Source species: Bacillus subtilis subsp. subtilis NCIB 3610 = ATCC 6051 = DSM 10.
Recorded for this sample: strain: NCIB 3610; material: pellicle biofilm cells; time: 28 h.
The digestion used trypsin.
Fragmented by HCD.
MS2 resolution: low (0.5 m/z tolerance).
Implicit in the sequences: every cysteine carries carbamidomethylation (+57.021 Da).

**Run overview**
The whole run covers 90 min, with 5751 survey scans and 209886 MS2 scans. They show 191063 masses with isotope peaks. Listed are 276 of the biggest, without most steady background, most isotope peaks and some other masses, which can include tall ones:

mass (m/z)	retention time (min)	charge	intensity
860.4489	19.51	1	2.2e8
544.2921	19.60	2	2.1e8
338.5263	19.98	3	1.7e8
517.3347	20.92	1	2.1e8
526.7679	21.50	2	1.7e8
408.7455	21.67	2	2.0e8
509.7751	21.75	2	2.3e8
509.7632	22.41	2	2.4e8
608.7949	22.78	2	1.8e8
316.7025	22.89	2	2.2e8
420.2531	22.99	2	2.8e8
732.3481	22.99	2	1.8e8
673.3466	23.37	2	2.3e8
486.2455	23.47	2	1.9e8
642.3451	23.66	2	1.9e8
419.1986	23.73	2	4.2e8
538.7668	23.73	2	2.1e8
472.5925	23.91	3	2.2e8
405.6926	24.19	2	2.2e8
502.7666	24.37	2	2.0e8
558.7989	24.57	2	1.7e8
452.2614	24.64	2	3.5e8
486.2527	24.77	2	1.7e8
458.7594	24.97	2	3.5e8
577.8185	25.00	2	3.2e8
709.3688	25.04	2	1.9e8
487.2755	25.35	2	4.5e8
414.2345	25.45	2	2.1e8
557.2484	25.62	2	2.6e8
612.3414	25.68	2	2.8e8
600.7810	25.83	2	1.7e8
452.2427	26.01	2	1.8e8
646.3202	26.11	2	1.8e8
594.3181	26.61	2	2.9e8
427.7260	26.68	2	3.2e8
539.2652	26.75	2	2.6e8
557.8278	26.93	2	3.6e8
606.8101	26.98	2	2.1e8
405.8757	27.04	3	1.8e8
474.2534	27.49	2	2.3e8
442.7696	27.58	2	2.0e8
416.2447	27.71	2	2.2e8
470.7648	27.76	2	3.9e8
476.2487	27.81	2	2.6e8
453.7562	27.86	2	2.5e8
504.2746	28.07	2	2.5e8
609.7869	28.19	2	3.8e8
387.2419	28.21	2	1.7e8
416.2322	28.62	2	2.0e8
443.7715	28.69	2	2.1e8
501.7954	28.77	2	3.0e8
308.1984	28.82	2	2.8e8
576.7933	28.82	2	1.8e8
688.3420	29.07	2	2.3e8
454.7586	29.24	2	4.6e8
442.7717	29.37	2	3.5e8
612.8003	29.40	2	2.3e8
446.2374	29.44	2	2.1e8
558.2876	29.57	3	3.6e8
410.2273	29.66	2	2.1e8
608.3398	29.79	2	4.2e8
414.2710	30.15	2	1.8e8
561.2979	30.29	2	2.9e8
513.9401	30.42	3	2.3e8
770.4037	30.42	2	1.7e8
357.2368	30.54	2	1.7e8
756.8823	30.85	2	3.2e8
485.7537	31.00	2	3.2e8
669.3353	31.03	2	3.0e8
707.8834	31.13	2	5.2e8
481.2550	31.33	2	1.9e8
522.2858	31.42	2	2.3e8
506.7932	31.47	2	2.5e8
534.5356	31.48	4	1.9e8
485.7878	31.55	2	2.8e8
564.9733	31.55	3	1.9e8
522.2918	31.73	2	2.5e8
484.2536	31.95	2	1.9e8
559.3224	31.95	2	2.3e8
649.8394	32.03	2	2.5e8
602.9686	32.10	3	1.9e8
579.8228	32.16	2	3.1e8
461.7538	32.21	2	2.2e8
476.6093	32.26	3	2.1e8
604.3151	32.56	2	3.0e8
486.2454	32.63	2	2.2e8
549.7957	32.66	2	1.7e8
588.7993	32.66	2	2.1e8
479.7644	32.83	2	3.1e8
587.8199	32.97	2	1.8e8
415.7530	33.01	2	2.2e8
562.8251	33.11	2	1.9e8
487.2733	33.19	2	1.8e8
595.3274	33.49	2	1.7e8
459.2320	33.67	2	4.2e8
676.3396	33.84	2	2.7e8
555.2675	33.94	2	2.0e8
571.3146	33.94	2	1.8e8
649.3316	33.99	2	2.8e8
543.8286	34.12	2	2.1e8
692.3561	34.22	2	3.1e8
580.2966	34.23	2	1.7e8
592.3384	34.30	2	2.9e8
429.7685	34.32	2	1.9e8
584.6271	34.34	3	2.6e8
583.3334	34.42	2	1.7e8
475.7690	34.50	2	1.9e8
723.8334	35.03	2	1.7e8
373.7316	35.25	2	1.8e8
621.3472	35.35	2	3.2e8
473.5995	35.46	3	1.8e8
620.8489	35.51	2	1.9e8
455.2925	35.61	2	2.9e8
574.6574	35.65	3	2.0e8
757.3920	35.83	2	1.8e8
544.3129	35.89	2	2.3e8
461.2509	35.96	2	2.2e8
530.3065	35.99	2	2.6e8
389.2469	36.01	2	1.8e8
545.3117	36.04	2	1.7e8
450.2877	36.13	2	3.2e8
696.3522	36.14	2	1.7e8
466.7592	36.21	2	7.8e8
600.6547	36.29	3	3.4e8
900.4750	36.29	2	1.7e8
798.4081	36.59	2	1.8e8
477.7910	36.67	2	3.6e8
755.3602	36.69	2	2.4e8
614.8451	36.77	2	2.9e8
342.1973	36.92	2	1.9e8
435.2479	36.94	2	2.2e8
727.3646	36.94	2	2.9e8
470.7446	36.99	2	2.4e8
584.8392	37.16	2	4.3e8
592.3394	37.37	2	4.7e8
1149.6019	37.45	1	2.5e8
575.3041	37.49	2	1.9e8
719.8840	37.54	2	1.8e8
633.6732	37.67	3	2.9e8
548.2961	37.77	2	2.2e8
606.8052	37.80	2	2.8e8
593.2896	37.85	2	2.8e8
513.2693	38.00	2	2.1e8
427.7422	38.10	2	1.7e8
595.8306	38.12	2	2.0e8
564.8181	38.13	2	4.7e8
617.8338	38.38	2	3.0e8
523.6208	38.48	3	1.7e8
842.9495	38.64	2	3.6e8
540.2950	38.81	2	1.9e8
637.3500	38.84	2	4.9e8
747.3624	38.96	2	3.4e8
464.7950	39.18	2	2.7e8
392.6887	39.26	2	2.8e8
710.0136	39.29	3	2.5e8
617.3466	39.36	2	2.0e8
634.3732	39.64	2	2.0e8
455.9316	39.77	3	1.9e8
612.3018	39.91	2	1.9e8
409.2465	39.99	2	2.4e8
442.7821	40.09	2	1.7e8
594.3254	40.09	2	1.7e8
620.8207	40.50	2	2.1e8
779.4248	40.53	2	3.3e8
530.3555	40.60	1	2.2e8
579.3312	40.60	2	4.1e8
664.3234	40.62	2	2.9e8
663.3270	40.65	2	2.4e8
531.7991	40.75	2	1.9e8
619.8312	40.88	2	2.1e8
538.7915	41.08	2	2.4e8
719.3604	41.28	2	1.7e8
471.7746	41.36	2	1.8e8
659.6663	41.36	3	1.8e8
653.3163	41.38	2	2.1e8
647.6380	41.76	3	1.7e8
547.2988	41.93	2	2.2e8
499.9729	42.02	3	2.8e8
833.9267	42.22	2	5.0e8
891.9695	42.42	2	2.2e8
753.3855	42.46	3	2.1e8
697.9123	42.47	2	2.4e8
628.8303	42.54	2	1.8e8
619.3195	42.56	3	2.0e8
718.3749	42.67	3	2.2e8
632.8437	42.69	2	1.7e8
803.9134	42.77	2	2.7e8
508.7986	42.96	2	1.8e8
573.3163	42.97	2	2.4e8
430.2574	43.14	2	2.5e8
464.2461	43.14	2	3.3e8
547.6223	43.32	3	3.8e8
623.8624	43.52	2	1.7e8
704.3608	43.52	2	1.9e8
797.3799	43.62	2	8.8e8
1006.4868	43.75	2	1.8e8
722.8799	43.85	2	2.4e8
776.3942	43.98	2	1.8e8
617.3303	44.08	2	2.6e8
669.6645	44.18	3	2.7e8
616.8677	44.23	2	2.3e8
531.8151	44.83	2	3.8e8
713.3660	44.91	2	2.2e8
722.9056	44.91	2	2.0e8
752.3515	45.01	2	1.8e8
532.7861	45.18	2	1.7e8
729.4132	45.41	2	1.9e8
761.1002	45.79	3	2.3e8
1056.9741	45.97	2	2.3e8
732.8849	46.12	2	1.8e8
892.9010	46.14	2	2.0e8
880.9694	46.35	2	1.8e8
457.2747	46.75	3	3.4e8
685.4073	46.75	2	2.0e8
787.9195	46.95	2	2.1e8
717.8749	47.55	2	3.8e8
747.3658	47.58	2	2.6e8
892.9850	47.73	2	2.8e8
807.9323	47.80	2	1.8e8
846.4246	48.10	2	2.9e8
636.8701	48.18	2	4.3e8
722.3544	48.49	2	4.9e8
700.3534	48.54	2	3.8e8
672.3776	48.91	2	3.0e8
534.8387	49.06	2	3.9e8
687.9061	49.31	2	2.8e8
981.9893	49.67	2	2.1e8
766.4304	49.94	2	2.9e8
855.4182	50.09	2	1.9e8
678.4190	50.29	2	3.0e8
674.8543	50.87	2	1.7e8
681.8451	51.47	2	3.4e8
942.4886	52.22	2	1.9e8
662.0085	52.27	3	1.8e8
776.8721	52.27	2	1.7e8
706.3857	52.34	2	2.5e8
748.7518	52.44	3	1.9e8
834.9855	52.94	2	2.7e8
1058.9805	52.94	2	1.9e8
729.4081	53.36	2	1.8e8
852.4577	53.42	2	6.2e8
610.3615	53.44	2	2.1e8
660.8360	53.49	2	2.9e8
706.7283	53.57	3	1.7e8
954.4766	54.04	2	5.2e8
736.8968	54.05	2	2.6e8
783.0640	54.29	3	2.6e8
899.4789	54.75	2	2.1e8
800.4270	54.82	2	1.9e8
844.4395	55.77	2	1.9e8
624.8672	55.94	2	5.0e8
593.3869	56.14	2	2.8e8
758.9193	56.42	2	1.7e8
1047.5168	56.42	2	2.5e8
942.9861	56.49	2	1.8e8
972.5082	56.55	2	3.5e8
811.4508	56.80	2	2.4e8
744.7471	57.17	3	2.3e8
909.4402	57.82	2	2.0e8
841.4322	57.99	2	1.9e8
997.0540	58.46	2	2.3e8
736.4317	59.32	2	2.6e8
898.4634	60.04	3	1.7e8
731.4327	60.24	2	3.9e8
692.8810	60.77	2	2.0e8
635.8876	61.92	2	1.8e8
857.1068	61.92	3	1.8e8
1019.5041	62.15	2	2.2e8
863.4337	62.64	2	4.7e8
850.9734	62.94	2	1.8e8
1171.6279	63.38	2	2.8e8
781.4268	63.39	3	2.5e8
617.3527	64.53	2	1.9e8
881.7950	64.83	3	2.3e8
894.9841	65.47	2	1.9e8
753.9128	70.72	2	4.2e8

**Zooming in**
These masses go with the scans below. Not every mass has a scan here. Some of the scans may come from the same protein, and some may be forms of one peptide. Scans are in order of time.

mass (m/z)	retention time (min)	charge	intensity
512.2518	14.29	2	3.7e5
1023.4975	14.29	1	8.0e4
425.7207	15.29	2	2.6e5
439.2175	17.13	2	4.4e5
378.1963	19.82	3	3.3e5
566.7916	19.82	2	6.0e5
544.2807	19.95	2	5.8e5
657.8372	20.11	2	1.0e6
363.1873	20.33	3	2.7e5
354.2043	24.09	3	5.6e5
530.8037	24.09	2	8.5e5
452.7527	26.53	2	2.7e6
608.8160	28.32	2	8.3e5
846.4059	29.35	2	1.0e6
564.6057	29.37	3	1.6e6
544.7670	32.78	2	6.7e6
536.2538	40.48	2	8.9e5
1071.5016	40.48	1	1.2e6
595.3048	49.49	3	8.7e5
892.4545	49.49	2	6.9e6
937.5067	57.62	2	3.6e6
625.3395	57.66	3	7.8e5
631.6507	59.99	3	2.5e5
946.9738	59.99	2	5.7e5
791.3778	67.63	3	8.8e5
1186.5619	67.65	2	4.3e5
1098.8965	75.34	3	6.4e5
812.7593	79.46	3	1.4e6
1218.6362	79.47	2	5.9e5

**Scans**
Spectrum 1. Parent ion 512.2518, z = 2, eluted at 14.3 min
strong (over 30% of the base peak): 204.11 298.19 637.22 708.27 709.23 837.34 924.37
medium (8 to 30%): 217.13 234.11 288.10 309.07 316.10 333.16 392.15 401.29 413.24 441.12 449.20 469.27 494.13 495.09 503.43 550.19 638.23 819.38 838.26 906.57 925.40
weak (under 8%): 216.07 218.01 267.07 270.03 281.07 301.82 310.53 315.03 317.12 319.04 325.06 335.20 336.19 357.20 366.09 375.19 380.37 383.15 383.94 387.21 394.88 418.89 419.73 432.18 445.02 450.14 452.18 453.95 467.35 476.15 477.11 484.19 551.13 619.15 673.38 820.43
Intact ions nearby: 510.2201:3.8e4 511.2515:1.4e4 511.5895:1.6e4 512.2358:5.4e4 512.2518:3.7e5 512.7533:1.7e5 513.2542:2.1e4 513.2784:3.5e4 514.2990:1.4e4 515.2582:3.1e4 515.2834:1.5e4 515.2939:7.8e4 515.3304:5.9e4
Interpretation: VSEASTNTSK
Chance of being right: 0.99
Source protein: Toxin YqcG (yqcG, P45942)
Assignments:
m/z 216.07: y2-H2O
m/z 217.13: y2-NH3
m/z 234.11: y2
m/z 288.10: a3
m/z 298.19: b3-H2O
m/z 316.10: b3
m/z 335.20: y3
m/z 387.21: b4
m/z 432.18: y4-NH3
m/z 449.20: y4
m/z 450.14: y4 M+1
m/z 503.43: prec-H2O++
m/z 550.19: y5
m/z 551.13: y5 M+1
m/z 637.22: y6
m/z 638.23: y6 M+1
m/z 708.27: y7
m/z 709.23: y7 M+1
m/z 819.38: y8-H2O
m/z 820.43: y8-H2O M+1
m/z 837.34: y8
m/z 838.26: y8 M+1
m/z 924.37: y9
m/z 925.40: y9 M+1

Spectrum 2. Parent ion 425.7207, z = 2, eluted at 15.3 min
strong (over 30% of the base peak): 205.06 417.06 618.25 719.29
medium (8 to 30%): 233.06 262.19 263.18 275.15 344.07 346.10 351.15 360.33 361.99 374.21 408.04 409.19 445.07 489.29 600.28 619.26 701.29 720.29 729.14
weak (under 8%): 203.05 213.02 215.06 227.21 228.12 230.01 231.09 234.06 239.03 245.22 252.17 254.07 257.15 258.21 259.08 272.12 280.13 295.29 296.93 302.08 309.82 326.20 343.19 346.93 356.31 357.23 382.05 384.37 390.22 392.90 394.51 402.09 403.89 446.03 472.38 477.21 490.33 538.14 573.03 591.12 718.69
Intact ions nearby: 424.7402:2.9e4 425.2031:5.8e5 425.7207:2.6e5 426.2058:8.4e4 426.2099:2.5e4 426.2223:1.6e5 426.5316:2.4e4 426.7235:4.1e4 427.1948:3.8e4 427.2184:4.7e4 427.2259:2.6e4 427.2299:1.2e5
Interpretation: MTEDVKK
Chance of being right: 0.99
Source protein: Toxin YqcG (yqcG, P45942)
Assignments:
m/z 205.06: a2
m/z 215.06: b2-H2O
m/z 233.06: b2
m/z 257.15: y2-H2O
m/z 275.15: y2
m/z 344.07: b3-H2O
m/z 357.23: y3-NH3
m/z 360.33: y6++
m/z 361.99: b3
m/z 374.21: y3
m/z 417.06: prec-H2O++
m/z 477.21: b4
m/z 489.29: y4
m/z 490.33: y4 M+1
m/z 600.28: y5-H2O
m/z 618.25: y5
m/z 619.26: y5 M+1
m/z 701.29: y6-H2O
m/z 719.29: y6
m/z 720.29: y6 M+1

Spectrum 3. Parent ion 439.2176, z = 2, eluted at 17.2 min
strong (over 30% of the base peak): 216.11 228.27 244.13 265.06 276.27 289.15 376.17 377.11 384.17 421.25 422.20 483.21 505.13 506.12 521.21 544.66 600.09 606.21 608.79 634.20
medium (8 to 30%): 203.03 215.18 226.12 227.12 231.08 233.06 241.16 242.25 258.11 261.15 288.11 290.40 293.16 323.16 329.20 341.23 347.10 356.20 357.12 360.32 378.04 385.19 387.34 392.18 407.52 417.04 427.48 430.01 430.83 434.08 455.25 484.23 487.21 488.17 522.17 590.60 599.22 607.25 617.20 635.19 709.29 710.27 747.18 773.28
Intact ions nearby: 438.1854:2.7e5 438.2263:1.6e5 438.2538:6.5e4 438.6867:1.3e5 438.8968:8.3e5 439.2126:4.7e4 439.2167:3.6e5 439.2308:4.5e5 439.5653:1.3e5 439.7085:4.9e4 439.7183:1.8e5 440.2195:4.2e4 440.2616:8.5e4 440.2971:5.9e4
Interpretation: NELSSAEK
Chance of being right: 0.99
Source protein: Toxin YqcG (yqcG, P45942)
Assignments:
m/z 216.11: a2
m/z 226.12: b2-H2O
m/z 244.13: b2
m/z 258.11: y2-H2O
m/z 276.27: y2
m/z 329.20: a3 or y3-H2O
m/z 347.10: y3
m/z 434.08: y4
m/z 521.21: y5
m/z 522.17: y5 M+1
m/z 634.20: y6
m/z 635.19: y6 M+1

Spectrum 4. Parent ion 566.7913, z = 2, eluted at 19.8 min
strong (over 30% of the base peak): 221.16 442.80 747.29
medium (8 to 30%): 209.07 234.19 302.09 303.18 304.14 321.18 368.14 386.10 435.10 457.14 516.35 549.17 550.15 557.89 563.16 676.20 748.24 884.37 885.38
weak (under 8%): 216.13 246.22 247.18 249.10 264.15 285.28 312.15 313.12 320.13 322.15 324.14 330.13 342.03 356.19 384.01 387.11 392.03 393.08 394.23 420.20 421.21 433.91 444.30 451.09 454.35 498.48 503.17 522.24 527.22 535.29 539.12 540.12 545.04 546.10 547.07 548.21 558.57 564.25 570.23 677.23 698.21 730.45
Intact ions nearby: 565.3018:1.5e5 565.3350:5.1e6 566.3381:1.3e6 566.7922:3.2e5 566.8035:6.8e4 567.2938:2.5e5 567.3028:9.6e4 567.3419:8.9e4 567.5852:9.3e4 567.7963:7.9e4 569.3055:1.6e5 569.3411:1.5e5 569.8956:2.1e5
Interpretation: TFHALQNSSK
Chance of being right: 0.99
Source protein: Toxin YqcG (yqcG, P45942)
Assignments:
m/z 216.13: y2-H2O
m/z 221.16: a2
m/z 234.19: y2
m/z 249.10: b2
m/z 303.18: y3-H2O
m/z 321.18: y3
m/z 368.14: b3-H2O
m/z 386.10: b3
m/z 387.11: b3 M+1
m/z 435.10: y4
m/z 442.80: y8++
m/z 457.14: b4
m/z 516.35: y9++
m/z 557.89: prec-H2O++
m/z 563.16: y5
m/z 564.25: y5 M+1
m/z 570.23: b5
m/z 676.20: y6
m/z 677.23: y6 M+1
m/z 698.21: b6
m/z 747.29: y7
m/z 748.24: y7 M+1
m/z 884.37: y8
m/z 885.38: y8 M+1

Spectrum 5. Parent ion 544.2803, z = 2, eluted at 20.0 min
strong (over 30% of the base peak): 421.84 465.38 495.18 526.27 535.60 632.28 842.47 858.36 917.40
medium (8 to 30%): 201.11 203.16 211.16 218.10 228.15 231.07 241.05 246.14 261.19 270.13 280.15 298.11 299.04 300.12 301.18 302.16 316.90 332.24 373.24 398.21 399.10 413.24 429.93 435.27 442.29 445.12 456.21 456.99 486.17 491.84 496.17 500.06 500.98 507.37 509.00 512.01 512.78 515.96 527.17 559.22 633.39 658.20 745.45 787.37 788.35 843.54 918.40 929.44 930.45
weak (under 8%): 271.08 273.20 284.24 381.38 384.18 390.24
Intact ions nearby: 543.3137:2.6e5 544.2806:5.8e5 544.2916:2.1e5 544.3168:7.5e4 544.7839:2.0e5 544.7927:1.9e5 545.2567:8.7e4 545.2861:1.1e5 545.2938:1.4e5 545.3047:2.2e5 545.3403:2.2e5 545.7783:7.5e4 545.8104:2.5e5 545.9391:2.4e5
Interpretation: SASPIHYNAK
Chance of being right: 0.99
Source protein: Toxin YqcG (yqcG, P45942)
Assignments:
m/z 201.11: y2-NH3
m/z 218.10: y2 or a3
m/z 228.15: b3-H2O
m/z 246.14: b3
m/z 332.24: y3
m/z 373.24: y6++
m/z 421.84: y7++
m/z 456.21: b5
m/z 465.38: y8++
m/z 495.18: y4
m/z 496.17: y4 M+1
m/z 500.98: y9++
m/z 535.60: prec-H2O++
m/z 632.28: y5
m/z 633.39: y5 M+1
m/z 745.45: y6
m/z 842.47: y7
m/z 843.54: y7 M+1
m/z 929.44: y8
m/z 930.45: y8 M+1

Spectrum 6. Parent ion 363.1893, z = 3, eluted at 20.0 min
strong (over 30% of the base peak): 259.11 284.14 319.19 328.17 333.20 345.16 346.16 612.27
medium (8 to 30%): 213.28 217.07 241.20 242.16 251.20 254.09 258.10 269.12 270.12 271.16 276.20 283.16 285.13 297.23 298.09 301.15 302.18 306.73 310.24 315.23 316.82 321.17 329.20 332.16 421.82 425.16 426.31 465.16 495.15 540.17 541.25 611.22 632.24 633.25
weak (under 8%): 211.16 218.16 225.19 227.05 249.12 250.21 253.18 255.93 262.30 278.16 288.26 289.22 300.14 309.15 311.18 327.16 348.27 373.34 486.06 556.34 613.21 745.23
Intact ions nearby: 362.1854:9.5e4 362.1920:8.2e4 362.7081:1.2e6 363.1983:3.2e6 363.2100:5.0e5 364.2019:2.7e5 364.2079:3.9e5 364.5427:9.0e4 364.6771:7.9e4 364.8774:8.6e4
Same neutral mass as scan 5, in a different charge state and at about the same time. Recurring here: that scan's y3, y4, y5, y6++, y7++ and y8++.
Interpretation: SASPIHYNAK
Chance of being right: 0.90
Source protein: Toxin YqcG (yqcG, P45942)
Assignments:
m/z 297.23: b6++
m/z 315.23: y3-NH3 or a4
m/z 316.82: y5++
m/z 332.16: y3
m/z 373.34: y6++
m/z 421.82: y7++
m/z 465.16: y8++
m/z 495.15: y4
m/z 632.24: y5
m/z 633.25: y5 M+1

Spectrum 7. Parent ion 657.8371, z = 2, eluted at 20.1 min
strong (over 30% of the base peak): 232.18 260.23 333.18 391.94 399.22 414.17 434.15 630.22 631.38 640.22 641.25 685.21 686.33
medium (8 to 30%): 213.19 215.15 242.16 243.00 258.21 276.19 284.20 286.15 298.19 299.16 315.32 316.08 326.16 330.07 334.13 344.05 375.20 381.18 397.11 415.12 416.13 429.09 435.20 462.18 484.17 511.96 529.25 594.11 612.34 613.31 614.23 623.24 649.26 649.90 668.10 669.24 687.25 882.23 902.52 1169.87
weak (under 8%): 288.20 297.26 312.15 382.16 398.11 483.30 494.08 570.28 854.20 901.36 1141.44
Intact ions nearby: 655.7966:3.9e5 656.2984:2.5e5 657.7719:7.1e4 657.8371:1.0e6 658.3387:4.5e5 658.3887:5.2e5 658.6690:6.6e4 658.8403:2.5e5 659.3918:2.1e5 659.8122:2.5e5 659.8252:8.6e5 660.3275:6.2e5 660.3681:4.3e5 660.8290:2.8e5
Interpretation: RAADGVDPVTGEK
Chance of being right: 0.99
Source protein: Toxin YqcG (yqcG, P45942)
Assignments:
m/z 276.19: y2
m/z 299.16: b3
m/z 333.18: y3
m/z 391.94: b8++
m/z 397.11: b4-NH3
m/z 414.17: b4
m/z 434.15: y4
m/z 570.28: b6
m/z 612.34: y6-H2O
m/z 613.31: y6-NH3
m/z 630.22: y6
m/z 685.21: b7
m/z 901.36: y9
m/z 1141.44: y12-NH3

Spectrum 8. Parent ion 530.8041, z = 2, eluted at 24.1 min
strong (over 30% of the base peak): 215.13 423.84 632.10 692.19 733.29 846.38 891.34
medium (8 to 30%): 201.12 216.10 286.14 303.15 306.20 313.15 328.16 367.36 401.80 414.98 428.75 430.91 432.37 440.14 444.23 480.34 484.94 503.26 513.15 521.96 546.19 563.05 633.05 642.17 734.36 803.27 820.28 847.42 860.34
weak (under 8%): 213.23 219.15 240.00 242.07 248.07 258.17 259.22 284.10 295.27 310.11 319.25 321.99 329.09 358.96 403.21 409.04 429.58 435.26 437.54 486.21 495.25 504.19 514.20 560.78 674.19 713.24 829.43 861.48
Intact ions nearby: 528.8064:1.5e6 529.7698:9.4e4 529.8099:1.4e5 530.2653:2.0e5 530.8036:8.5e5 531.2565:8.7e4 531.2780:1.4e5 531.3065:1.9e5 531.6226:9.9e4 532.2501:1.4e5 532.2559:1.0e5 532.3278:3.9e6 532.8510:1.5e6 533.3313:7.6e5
Interpretation: TLLTEAEKR
Chance of being right: 0.99
Source protein: Toxin YqcG (yqcG, P45942)
Assignments:
m/z 215.13: b2
m/z 286.14: y2-NH3
m/z 303.15: y2
m/z 310.11: b3-H2O
m/z 328.16: b3
m/z 367.36: y6++
m/z 423.84: y7++
m/z 480.34: y8++
m/z 486.21: y4-NH3
m/z 503.26: y4
m/z 504.19: y4 M+1
m/z 521.96: prec-H2O++
m/z 632.10: y5
m/z 633.05: y5 M+1
m/z 733.29: y6
m/z 734.36: y6 M+1
m/z 829.43: y7-NH3
m/z 846.38: y7
m/z 847.42: y7 M+1

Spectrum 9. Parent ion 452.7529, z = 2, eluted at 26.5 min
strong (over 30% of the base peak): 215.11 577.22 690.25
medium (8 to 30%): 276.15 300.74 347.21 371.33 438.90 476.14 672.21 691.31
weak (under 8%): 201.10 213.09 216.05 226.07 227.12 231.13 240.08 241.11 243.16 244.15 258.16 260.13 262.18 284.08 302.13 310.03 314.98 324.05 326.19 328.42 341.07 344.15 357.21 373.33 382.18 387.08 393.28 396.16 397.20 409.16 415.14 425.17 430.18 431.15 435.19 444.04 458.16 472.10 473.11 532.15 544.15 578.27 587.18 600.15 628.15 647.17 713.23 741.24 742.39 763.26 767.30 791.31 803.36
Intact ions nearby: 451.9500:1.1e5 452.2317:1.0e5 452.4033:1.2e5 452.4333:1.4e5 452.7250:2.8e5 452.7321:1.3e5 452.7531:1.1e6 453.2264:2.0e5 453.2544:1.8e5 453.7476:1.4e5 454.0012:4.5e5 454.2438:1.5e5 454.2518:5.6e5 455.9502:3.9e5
Compared with scan 8, the neutral mass is about 156.10 Da lighter. Shared peaks include that scan's b2. Moved by the same mass: that scan's y4 to 347.21 (y3 here), y5 to 476.14 (y4 here), y6 to 577.22 (y5 here), y7 to 690.25 (y6 here).
Interpretation: TLLTEAEK
Chance of being right: 0.95
Source protein: Toxin YqcG (yqcG, P45942)
Assignments:
m/z 215.11: b2
m/z 276.15: y2
m/z 347.21: y3
m/z 458.16: y4-H2O
m/z 476.14: y4
m/z 577.22: y5
m/z 578.27: y5 M+1
m/z 672.21: y6-H2O
m/z 690.25: y6
m/z 691.31: y6 M+1
m/z 803.36: y7

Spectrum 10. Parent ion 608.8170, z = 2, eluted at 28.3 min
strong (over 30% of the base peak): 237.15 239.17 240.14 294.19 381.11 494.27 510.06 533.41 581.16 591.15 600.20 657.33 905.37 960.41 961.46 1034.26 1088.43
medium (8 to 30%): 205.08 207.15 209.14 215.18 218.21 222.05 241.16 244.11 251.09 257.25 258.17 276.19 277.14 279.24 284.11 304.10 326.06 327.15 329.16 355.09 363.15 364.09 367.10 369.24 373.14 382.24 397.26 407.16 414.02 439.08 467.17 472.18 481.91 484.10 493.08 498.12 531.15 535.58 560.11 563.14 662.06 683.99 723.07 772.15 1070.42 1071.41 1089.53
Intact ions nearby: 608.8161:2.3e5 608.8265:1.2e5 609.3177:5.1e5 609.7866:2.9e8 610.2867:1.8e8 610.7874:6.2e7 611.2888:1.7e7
Interpretation: KQSTDYISFK
Chance of being right: 0.99
Source protein: Toxin YqcG (yqcG, P45942)
Assignments:
m/z 239.17: b2-H2O
m/z 257.25: b2
m/z 276.19: y2-H2O
m/z 277.14: y2-NH3
m/z 294.19: y2
m/z 326.06: b3-H2O
m/z 329.16: y5++
m/z 363.15: y3-H2O
m/z 381.11: y3
m/z 382.24: y3 M+1
m/z 494.27: y4
m/z 560.11: b5
m/z 600.20: prec-H2O++
m/z 657.33: y5
m/z 772.15: y6
m/z 905.37: b8-H2O
m/z 960.41: y8
m/z 961.46: y8 M+1
m/z 1070.42: b9
m/z 1088.43: y9
m/z 1089.53: y9 M+1

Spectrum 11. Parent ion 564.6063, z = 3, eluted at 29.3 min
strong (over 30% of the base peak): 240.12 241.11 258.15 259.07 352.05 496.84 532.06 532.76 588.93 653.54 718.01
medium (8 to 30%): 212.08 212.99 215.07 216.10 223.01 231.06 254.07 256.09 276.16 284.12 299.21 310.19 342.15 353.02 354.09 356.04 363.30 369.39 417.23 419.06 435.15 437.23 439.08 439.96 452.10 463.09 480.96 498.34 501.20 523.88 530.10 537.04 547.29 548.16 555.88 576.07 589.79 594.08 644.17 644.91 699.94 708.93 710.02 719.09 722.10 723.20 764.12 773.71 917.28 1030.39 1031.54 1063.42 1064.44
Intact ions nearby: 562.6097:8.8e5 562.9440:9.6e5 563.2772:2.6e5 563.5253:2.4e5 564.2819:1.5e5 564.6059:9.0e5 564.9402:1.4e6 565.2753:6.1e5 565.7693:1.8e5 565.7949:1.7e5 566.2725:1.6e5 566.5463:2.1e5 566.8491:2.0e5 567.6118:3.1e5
Interpretation: EQEELANRPWYEK
Chance of being right: 0.99
Source protein: Toxin YqcG (yqcG, P45942)
Assignments:
m/z 240.12: b2-H2O
m/z 258.15: b2
m/z 276.16: y2
m/z 439.08: y3
m/z 496.84: y7++
m/z 532.76: y8++
m/z 588.93: y9++
m/z 653.54: y10++
m/z 708.93: b11++ or y11-H2O++
m/z 718.01: y11++
m/z 722.10: y5
m/z 723.20: y5 M+1
m/z 1063.42: y8

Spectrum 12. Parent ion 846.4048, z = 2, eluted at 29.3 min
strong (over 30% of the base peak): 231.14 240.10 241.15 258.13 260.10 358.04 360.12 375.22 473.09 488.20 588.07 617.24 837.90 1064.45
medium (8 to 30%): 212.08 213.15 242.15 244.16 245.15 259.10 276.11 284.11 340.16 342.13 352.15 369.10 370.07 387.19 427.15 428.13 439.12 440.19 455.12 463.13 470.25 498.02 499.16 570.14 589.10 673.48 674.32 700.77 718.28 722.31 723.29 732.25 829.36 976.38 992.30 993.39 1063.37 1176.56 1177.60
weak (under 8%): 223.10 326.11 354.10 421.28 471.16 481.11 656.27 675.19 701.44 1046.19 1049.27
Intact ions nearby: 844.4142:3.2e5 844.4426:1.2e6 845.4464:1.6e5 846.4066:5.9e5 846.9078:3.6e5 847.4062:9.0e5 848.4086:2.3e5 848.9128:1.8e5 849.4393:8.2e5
Same neutral mass as scan 11, in a different charge state and at about the same time. Shared peaks include scan 11's b2, y2, y3, y5 and y8.
Interpretation: EQEELANRPWYEK
Chance of being right: 0.99
Source protein: Toxin YqcG (yqcG, P45942)
Assignments:
m/z 240.10: b2-H2O
m/z 258.13: b2
m/z 276.11: y2
m/z 369.10: b3-H2O
m/z 387.19: b3
m/z 421.28: y3-H2O
m/z 439.12: y3
m/z 498.02: b4-H2O
m/z 722.31: y5
m/z 992.30: y7
m/z 1049.27: b9-H2O
m/z 1063.37: y8
m/z 1176.56: y9

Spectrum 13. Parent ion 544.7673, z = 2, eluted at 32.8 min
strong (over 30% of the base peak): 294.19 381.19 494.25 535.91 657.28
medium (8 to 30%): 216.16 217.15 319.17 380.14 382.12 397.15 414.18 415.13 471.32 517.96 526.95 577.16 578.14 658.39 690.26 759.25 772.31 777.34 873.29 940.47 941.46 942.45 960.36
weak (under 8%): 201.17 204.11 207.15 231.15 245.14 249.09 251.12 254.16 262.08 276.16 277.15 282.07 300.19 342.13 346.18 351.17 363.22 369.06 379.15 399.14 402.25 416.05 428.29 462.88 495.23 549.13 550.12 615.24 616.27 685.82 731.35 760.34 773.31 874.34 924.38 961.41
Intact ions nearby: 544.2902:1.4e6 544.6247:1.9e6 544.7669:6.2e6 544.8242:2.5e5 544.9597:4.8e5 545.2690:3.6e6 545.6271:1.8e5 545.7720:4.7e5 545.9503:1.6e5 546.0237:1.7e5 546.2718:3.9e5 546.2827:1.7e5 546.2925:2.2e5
Compared with scan 10, this peptide measures about 128.10 Da lighter. The peaks in common include that scan's y2, y3, y4, y5, y6 and y8.
Interpretation: QSTDYISFK
Chance of being right: 0.99
Source protein: Toxin YqcG (yqcG, P45942)
Assignments:
m/z 216.16: b2
m/z 276.16: y2-H2O
m/z 294.19: y2
m/z 300.19: b3-NH3
m/z 363.22: y3-H2O
m/z 381.19: y3
m/z 382.12: y3 M+1
m/z 414.18: b4-H2O
m/z 415.13: b4-NH3
m/z 416.05: b4-NH3 M+1
m/z 494.25: y4
m/z 495.23: y4 M+1
m/z 535.91: prec-H2O++
m/z 577.16: b5-H2O
m/z 657.28: y5
m/z 658.39: y5 M+1
m/z 690.26: b6-H2O
m/z 772.31: y6
m/z 773.31: y6 M+1
m/z 777.34: b7-H2O
m/z 873.29: y7
m/z 874.34: y7 M+1
m/z 924.38: b8-H2O
m/z 960.36: y8
m/z 961.41: y8 M+1

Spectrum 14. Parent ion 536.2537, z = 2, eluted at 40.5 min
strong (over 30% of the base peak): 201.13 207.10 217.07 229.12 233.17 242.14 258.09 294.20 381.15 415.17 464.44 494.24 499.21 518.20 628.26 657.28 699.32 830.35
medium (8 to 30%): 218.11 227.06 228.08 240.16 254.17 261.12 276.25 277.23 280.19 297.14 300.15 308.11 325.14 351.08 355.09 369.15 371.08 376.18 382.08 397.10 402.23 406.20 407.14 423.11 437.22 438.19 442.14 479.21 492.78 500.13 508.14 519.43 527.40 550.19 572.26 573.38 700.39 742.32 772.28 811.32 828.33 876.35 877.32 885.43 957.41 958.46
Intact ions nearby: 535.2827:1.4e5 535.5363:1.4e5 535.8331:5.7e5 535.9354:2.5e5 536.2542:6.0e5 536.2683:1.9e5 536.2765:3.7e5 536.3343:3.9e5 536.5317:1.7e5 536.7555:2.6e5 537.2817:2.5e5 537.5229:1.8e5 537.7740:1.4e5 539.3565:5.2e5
Compared with scan 13, this peptide measures about 17.03 Da lighter. Recurring here: scan 13's y2, y3, y4, y5 and y6.
Interpretation: [-17.0265]-QSTDYISFK
Chance of being right: 0.99
Source protein: Toxin YqcG (yqcG, P45942)
Assignments:
m/z 294.20: y2
m/z 300.15: b3
m/z 381.15: y3
m/z 382.08: y3 M+1
m/z 397.10: b4-H2O
m/z 415.17: b4
m/z 437.22: y7++
m/z 494.24: y4
m/z 527.40: prec-H2O++
m/z 550.19: a5
m/z 657.28: y5
m/z 772.28: y6

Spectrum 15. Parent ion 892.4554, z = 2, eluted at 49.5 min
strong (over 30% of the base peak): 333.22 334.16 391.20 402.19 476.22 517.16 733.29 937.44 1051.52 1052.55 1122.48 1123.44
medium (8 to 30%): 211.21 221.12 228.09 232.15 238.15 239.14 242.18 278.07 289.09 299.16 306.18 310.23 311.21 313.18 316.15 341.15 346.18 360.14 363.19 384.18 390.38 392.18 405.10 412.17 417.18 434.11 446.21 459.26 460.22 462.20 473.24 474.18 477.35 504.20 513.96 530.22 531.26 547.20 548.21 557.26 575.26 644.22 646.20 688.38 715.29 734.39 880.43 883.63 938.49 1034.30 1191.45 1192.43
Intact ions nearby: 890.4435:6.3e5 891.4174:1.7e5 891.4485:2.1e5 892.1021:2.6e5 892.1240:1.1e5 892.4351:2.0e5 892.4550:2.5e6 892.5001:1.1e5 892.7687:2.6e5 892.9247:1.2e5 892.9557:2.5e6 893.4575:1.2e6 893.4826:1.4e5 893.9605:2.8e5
Interpretation: GLYGLASANGFSEAITGR
Chance of being right: 0.99
Source protein: Toxin YqcG (yqcG, P45942)
Assignments:
m/z 232.15: y2
m/z 306.18: a3
m/z 316.15: b3-H2O or y3-NH3
m/z 333.22: y3
m/z 363.19: a4
m/z 391.20: b4
m/z 392.18: b4 M+1
m/z 446.21: y4
m/z 476.22: a5
m/z 504.20: b5
m/z 517.16: y5
m/z 547.20: a6
m/z 557.26: b6-H2O
m/z 575.26: b6
m/z 644.22: b7-H2O
m/z 646.20: y6
m/z 715.29: b8-H2O or y7-H2O
m/z 733.29: y7 or b8
m/z 880.43: y8
m/z 883.63: prec-H2O++
m/z 937.44: y9
m/z 938.49: y9 M+1
m/z 1051.52: y10
m/z 1052.55: y10 M+1
m/z 1122.48: y11
m/z 1123.44: y11 M+1

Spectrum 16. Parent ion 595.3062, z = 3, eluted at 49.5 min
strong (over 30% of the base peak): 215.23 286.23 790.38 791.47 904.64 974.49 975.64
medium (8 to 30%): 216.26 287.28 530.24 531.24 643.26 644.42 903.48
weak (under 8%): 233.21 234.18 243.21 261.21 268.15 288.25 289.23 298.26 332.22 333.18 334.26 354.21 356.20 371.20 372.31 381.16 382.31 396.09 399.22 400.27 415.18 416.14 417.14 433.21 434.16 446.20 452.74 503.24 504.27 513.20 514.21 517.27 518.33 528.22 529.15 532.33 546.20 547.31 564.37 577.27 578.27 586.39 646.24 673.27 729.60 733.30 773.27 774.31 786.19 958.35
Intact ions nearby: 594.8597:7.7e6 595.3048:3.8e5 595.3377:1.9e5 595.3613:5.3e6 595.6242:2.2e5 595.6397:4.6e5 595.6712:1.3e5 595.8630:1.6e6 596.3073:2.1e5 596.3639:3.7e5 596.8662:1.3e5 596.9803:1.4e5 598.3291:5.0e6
Interpretation: GLYGLASANGFSEAITGR
Chance of being right: 0.90
Source protein: Toxin YqcG (yqcG, P45942)
Assignments:
m/z 333.18: y3
m/z 446.20: y4
m/z 452.74: b10++

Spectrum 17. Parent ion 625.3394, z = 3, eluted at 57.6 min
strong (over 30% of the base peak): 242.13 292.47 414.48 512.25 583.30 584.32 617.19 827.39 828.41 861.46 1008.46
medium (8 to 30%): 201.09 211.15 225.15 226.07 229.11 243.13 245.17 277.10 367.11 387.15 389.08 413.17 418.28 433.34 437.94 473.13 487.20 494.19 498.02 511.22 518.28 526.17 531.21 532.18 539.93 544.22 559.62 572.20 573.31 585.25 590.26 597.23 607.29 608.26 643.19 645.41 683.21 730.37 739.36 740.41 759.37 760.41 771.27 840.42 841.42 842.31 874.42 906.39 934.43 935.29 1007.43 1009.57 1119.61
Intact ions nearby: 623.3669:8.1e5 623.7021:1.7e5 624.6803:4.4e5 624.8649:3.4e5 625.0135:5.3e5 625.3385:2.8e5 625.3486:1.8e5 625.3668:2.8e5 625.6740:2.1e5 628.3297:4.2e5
Interpretation: VAAGAMAAAGYIPIVGWAGK
Chance of being right: 0.90
Source protein: Toxin YqcG (yqcG, P45942)
Assignments:
m/z 242.13: b3
m/z 414.48: y8++
m/z 518.28: y5
m/z 572.20: b7
m/z 617.19: y6
m/z 643.19: b8
m/z 730.37: y7
m/z 771.27: b10
m/z 827.39: y8
m/z 828.41: y8 M+1
m/z 934.43: b11
m/z 935.29: b11 M+1

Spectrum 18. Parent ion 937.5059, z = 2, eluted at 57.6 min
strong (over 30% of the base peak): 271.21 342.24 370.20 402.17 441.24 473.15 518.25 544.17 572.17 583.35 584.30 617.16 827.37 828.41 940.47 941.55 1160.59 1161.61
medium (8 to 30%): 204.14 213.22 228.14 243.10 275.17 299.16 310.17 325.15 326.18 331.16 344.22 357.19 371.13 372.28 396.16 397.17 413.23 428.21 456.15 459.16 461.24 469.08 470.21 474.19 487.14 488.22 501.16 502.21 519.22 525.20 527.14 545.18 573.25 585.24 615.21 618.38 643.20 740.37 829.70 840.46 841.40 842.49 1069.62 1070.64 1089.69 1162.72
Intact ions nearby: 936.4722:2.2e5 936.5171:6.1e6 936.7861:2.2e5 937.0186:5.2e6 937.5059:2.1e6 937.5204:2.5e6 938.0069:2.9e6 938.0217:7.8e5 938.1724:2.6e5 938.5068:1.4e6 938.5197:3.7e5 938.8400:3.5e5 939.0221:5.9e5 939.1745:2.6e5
Same neutral mass as scan 17, in a different charge state and at about the same time. Shared peaks include scan 17's b7, b8, y5, y6 and y8.
Interpretation: VAAGAMAAAGYIPIVGWAGK
Chance of being right: 0.99
Source protein: Toxin YqcG (yqcG, P45942)
Assignments:
m/z 204.14: y2
m/z 275.17: y3
m/z 299.16: b4
m/z 370.20: b5
m/z 461.24: y4
m/z 473.15: a6
m/z 501.16: b6
m/z 518.25: y5
m/z 519.22: y5 M+1
m/z 544.17: a7
m/z 572.17: b7
m/z 573.25: b7 M+1
m/z 615.21: a8
m/z 617.16: y6
m/z 643.20: b8
m/z 827.37: y8
m/z 940.47: y9
m/z 1160.59: y11

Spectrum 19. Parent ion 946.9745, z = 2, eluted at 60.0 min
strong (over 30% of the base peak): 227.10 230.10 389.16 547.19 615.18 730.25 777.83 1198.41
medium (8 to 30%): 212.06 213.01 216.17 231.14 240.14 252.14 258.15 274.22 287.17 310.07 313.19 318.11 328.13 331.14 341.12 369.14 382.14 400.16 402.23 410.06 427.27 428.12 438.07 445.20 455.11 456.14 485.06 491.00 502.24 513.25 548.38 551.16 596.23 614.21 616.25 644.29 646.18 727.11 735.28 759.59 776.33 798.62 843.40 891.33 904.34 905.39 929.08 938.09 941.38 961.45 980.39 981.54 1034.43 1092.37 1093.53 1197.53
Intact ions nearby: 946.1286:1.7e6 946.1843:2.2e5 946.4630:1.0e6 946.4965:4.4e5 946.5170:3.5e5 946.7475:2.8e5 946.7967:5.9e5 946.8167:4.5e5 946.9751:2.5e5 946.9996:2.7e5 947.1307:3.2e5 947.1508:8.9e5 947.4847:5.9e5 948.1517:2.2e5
Interpretation: QEQSLSGAMAMLVPFGAR
Chance of being right: 0.90
Source protein: Toxin YqcG (yqcG, P45942)
Assignments:
m/z 230.10: a2
m/z 240.14: b2-H2O
m/z 258.15: b2
m/z 369.14: b3-NH3
m/z 445.20: a4
m/z 455.11: b4-H2O
m/z 456.14: b4-NH3
m/z 547.19: y5
m/z 548.38: y5 M+1
m/z 646.18: y6
m/z 730.25: b7
m/z 759.59: y7
m/z 938.09: prec-H2O++
m/z 961.45: y9
m/z 1092.37: y10

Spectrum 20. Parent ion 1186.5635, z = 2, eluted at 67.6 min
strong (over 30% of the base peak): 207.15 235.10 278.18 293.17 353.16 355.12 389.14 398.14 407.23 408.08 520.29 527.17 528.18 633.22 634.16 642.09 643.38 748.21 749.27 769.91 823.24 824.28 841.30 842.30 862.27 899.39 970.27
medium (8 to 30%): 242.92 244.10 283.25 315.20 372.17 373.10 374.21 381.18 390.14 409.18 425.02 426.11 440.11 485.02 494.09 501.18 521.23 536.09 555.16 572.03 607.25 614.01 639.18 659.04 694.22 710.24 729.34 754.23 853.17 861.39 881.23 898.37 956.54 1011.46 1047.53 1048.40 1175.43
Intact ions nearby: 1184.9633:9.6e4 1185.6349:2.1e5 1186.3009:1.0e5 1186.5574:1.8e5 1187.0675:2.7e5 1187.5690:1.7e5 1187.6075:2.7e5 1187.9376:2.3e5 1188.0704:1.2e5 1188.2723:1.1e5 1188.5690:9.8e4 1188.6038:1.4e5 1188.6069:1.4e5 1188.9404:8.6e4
Interpretation: SFYEDQAGIADQWIDLIEMK
Chance of being right: 0.99
Source protein: Toxin YqcG (yqcG, P45942)
Assignments:
m/z 207.15: a2
m/z 235.10: b2
m/z 278.18: y2
m/z 398.14: b3
m/z 407.23: y3
m/z 520.29: y4
m/z 521.23: y4 M+1
m/z 527.17: b4
m/z 633.22: y5
m/z 642.09: b5
m/z 748.21: y6
m/z 749.27: y6 M+1
m/z 823.24: b7-H2O
m/z 824.28: b7-NH3
m/z 841.30: b7
m/z 861.39: y7
m/z 881.23: b8-NH3
m/z 898.37: b8
m/z 1011.46: b9
m/z 1047.53: y8
m/z 1175.43: y9

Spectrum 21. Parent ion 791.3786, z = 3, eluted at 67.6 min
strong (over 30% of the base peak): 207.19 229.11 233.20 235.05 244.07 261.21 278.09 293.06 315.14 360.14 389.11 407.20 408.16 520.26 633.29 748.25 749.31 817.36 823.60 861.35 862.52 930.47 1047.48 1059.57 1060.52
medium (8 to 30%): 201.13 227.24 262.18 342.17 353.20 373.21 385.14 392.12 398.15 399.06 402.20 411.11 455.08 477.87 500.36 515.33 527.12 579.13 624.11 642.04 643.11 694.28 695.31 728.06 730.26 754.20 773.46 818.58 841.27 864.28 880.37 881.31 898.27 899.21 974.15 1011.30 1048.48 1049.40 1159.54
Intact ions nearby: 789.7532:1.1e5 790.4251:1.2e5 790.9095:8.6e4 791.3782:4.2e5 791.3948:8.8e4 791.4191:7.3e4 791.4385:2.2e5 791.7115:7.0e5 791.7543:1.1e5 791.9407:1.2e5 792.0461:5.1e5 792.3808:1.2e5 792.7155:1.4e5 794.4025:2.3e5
The same neutral mass as scan 20, at another charge and at about the same time. Recurring here: that scan's b9, y2, y3, y4, y5, y6, y7 and y8.
Interpretation: SFYEDQAGIADQWIDLIEMK
Chance of being right: 0.99
Source protein: Toxin YqcG (yqcG, P45942)
Assignments:
m/z 207.19: a2
m/z 235.05: b2
m/z 278.09: y2
m/z 398.15: b3
m/z 407.20: y3
m/z 520.26: y4
m/z 527.12: b4
m/z 624.11: b5-H2O
m/z 633.29: y5
m/z 642.04: b5
m/z 748.25: y6
m/z 749.31: y6 M+1
m/z 841.27: b7
m/z 861.35: y7
m/z 862.52: y7 M+1
m/z 880.37: b8-H2O
m/z 881.31: b8-NH3
m/z 898.27: b8
m/z 1011.30: b9
m/z 1047.48: y8
m/z 1048.48: y8 M+1

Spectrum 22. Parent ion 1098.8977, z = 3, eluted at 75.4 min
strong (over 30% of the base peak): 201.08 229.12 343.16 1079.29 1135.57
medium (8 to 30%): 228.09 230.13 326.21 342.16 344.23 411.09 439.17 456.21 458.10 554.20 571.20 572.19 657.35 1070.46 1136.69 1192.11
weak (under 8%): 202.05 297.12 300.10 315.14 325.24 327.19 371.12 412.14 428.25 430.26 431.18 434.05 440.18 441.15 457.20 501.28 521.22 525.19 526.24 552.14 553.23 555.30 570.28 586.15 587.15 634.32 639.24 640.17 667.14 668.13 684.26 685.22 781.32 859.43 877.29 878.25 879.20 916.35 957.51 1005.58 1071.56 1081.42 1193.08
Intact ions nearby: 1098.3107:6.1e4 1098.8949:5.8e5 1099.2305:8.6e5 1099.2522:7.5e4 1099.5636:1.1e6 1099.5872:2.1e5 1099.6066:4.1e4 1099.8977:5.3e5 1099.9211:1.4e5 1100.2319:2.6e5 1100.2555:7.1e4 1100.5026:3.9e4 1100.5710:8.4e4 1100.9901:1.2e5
Against scan 3, this peptide measures about 2417.25 Da heavier. Recurring here: scan 3's y4, y5 and y6.
Interpretation: DILNDINDILPLDLFSTETFKNELSSAEK
Chance of being right: 0.99
Source protein: Toxin YqcG (yqcG, P45942)
Assignments:
m/z 201.08: a2
m/z 229.12: b2
m/z 342.16: b3
m/z 434.05: y4
m/z 439.17: b4-NH3 or y8++
m/z 456.21: b4
m/z 521.22: y5
m/z 553.23: b5-H2O
m/z 554.20: b5-NH3
m/z 571.20: b5
m/z 634.32: y6
m/z 684.26: b6
m/z 781.32: b7-NH3
m/z 877.29: y8
m/z 1005.58: y9
m/z 1135.57: y20++
m/z 1192.11: y21++

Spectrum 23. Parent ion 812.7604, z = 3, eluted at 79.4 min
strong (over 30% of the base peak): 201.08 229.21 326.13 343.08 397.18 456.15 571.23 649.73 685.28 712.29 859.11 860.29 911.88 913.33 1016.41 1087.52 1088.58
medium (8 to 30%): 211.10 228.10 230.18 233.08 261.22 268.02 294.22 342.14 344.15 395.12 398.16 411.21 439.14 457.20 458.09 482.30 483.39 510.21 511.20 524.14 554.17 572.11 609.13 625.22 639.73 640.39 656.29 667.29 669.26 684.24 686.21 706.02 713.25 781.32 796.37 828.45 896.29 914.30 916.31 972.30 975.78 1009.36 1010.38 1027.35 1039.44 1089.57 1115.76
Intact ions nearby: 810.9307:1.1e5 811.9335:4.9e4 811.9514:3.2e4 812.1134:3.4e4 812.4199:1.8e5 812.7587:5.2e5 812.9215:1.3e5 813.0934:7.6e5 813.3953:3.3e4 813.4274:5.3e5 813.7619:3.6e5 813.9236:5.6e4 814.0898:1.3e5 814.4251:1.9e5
Compared with scan 22, the neutral mass is about 858.41 Da lighter. Recurring here: scan 22's b3, b4, b5 and b6. Shifted by that mass, divided by the ion's charge: scan 22's y20++ to 706.02 (y12++ here).
Interpretation: DILNDINDILPLDLFSTETFK
Chance of being right: 0.99
Source protein: Toxin YqcG (yqcG, P45942)
Assignments:
m/z 201.08: a2
m/z 211.10: b2-H2O
m/z 294.22: y2
m/z 342.14: b3
m/z 395.12: y3
m/z 439.14: b4-NH3
m/z 456.15: b4
m/z 524.14: y4
m/z 554.17: b5-NH3
m/z 571.23: b5
m/z 625.22: y5
m/z 640.39: y11-H2O++
m/z 649.73: y11++
m/z 656.29: a6
m/z 667.29: b6-NH3
m/z 684.24: b6
m/z 706.02: y12++
m/z 712.29: y6
m/z 713.25: y6 M+1
m/z 781.32: b7-NH3
m/z 896.29: b8-NH3
m/z 913.33: b8
m/z 914.30: b8 M+1
m/z 972.30: y8
m/z 1087.52: y9

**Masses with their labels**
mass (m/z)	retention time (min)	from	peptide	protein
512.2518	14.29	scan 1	VSEASTNTSK	yqcG
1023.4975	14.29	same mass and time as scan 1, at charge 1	VSEASTNTSK	yqcG
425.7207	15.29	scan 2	MTEDVKK	yqcG
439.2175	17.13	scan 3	NELSSAEK	yqcG
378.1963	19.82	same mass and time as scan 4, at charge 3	TFHALQNSSK	yqcG
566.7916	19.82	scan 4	TFHALQNSSK	yqcG
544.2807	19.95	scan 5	SASPIHYNAK	yqcG
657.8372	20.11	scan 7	RAADGVDPVTGEK	yqcG
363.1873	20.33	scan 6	SASPIHYNAK	yqcG
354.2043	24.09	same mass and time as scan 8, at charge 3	TLLTEAEKR	yqcG
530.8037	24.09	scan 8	TLLTEAEKR	yqcG
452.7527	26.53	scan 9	TLLTEAEK	yqcG
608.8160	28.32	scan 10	KQSTDYISFK	yqcG
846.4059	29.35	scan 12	EQEELANRPWYEK	yqcG
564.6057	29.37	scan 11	EQEELANRPWYEK	yqcG
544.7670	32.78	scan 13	QSTDYISFK	yqcG
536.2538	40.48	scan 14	[-17.0265]-QSTDYISFK	yqcG
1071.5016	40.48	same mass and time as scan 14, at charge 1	[-17.0265]-QSTDYISFK	yqcG
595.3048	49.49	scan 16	GLYGLASANGFSEAITGR	yqcG
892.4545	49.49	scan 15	GLYGLASANGFSEAITGR	yqcG
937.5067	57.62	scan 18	VAAGAMAAAGYIPIVGWAGK	yqcG
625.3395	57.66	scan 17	VAAGAMAAAGYIPIVGWAGK	yqcG
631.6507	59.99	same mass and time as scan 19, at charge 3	QEQSLSGAMAMLVPFGAR	yqcG
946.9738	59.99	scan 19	QEQSLSGAMAMLVPFGAR	yqcG
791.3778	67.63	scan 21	SFYEDQAGIADQWIDLIEMK	yqcG
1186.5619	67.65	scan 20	SFYEDQAGIADQWIDLIEMK	yqcG
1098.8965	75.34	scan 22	DILNDINDILPLDLFSTETFKNELSSAEK	yqcG
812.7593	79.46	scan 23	DILNDINDILPLDLFSTETFK	yqcG
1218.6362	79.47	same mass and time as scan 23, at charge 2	DILNDINDILPLDLFSTETFK	yqcG

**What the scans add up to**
- Scans 1, 2, 3, 4, 5, 6, 7, 8, 9, 10, 11, 12, 13, 14, 15, 16, 17, 18, 19, 20, 21, 22 and 23: 17 peptides of Toxin YqcG (yqcG, P45942). These scans cover residues 8-16, 55-74, 124-152, 198-207, 217-232, 244-256, 276-288, 295-314, 344-371, 383-400 and 414-423 of its 531 residues.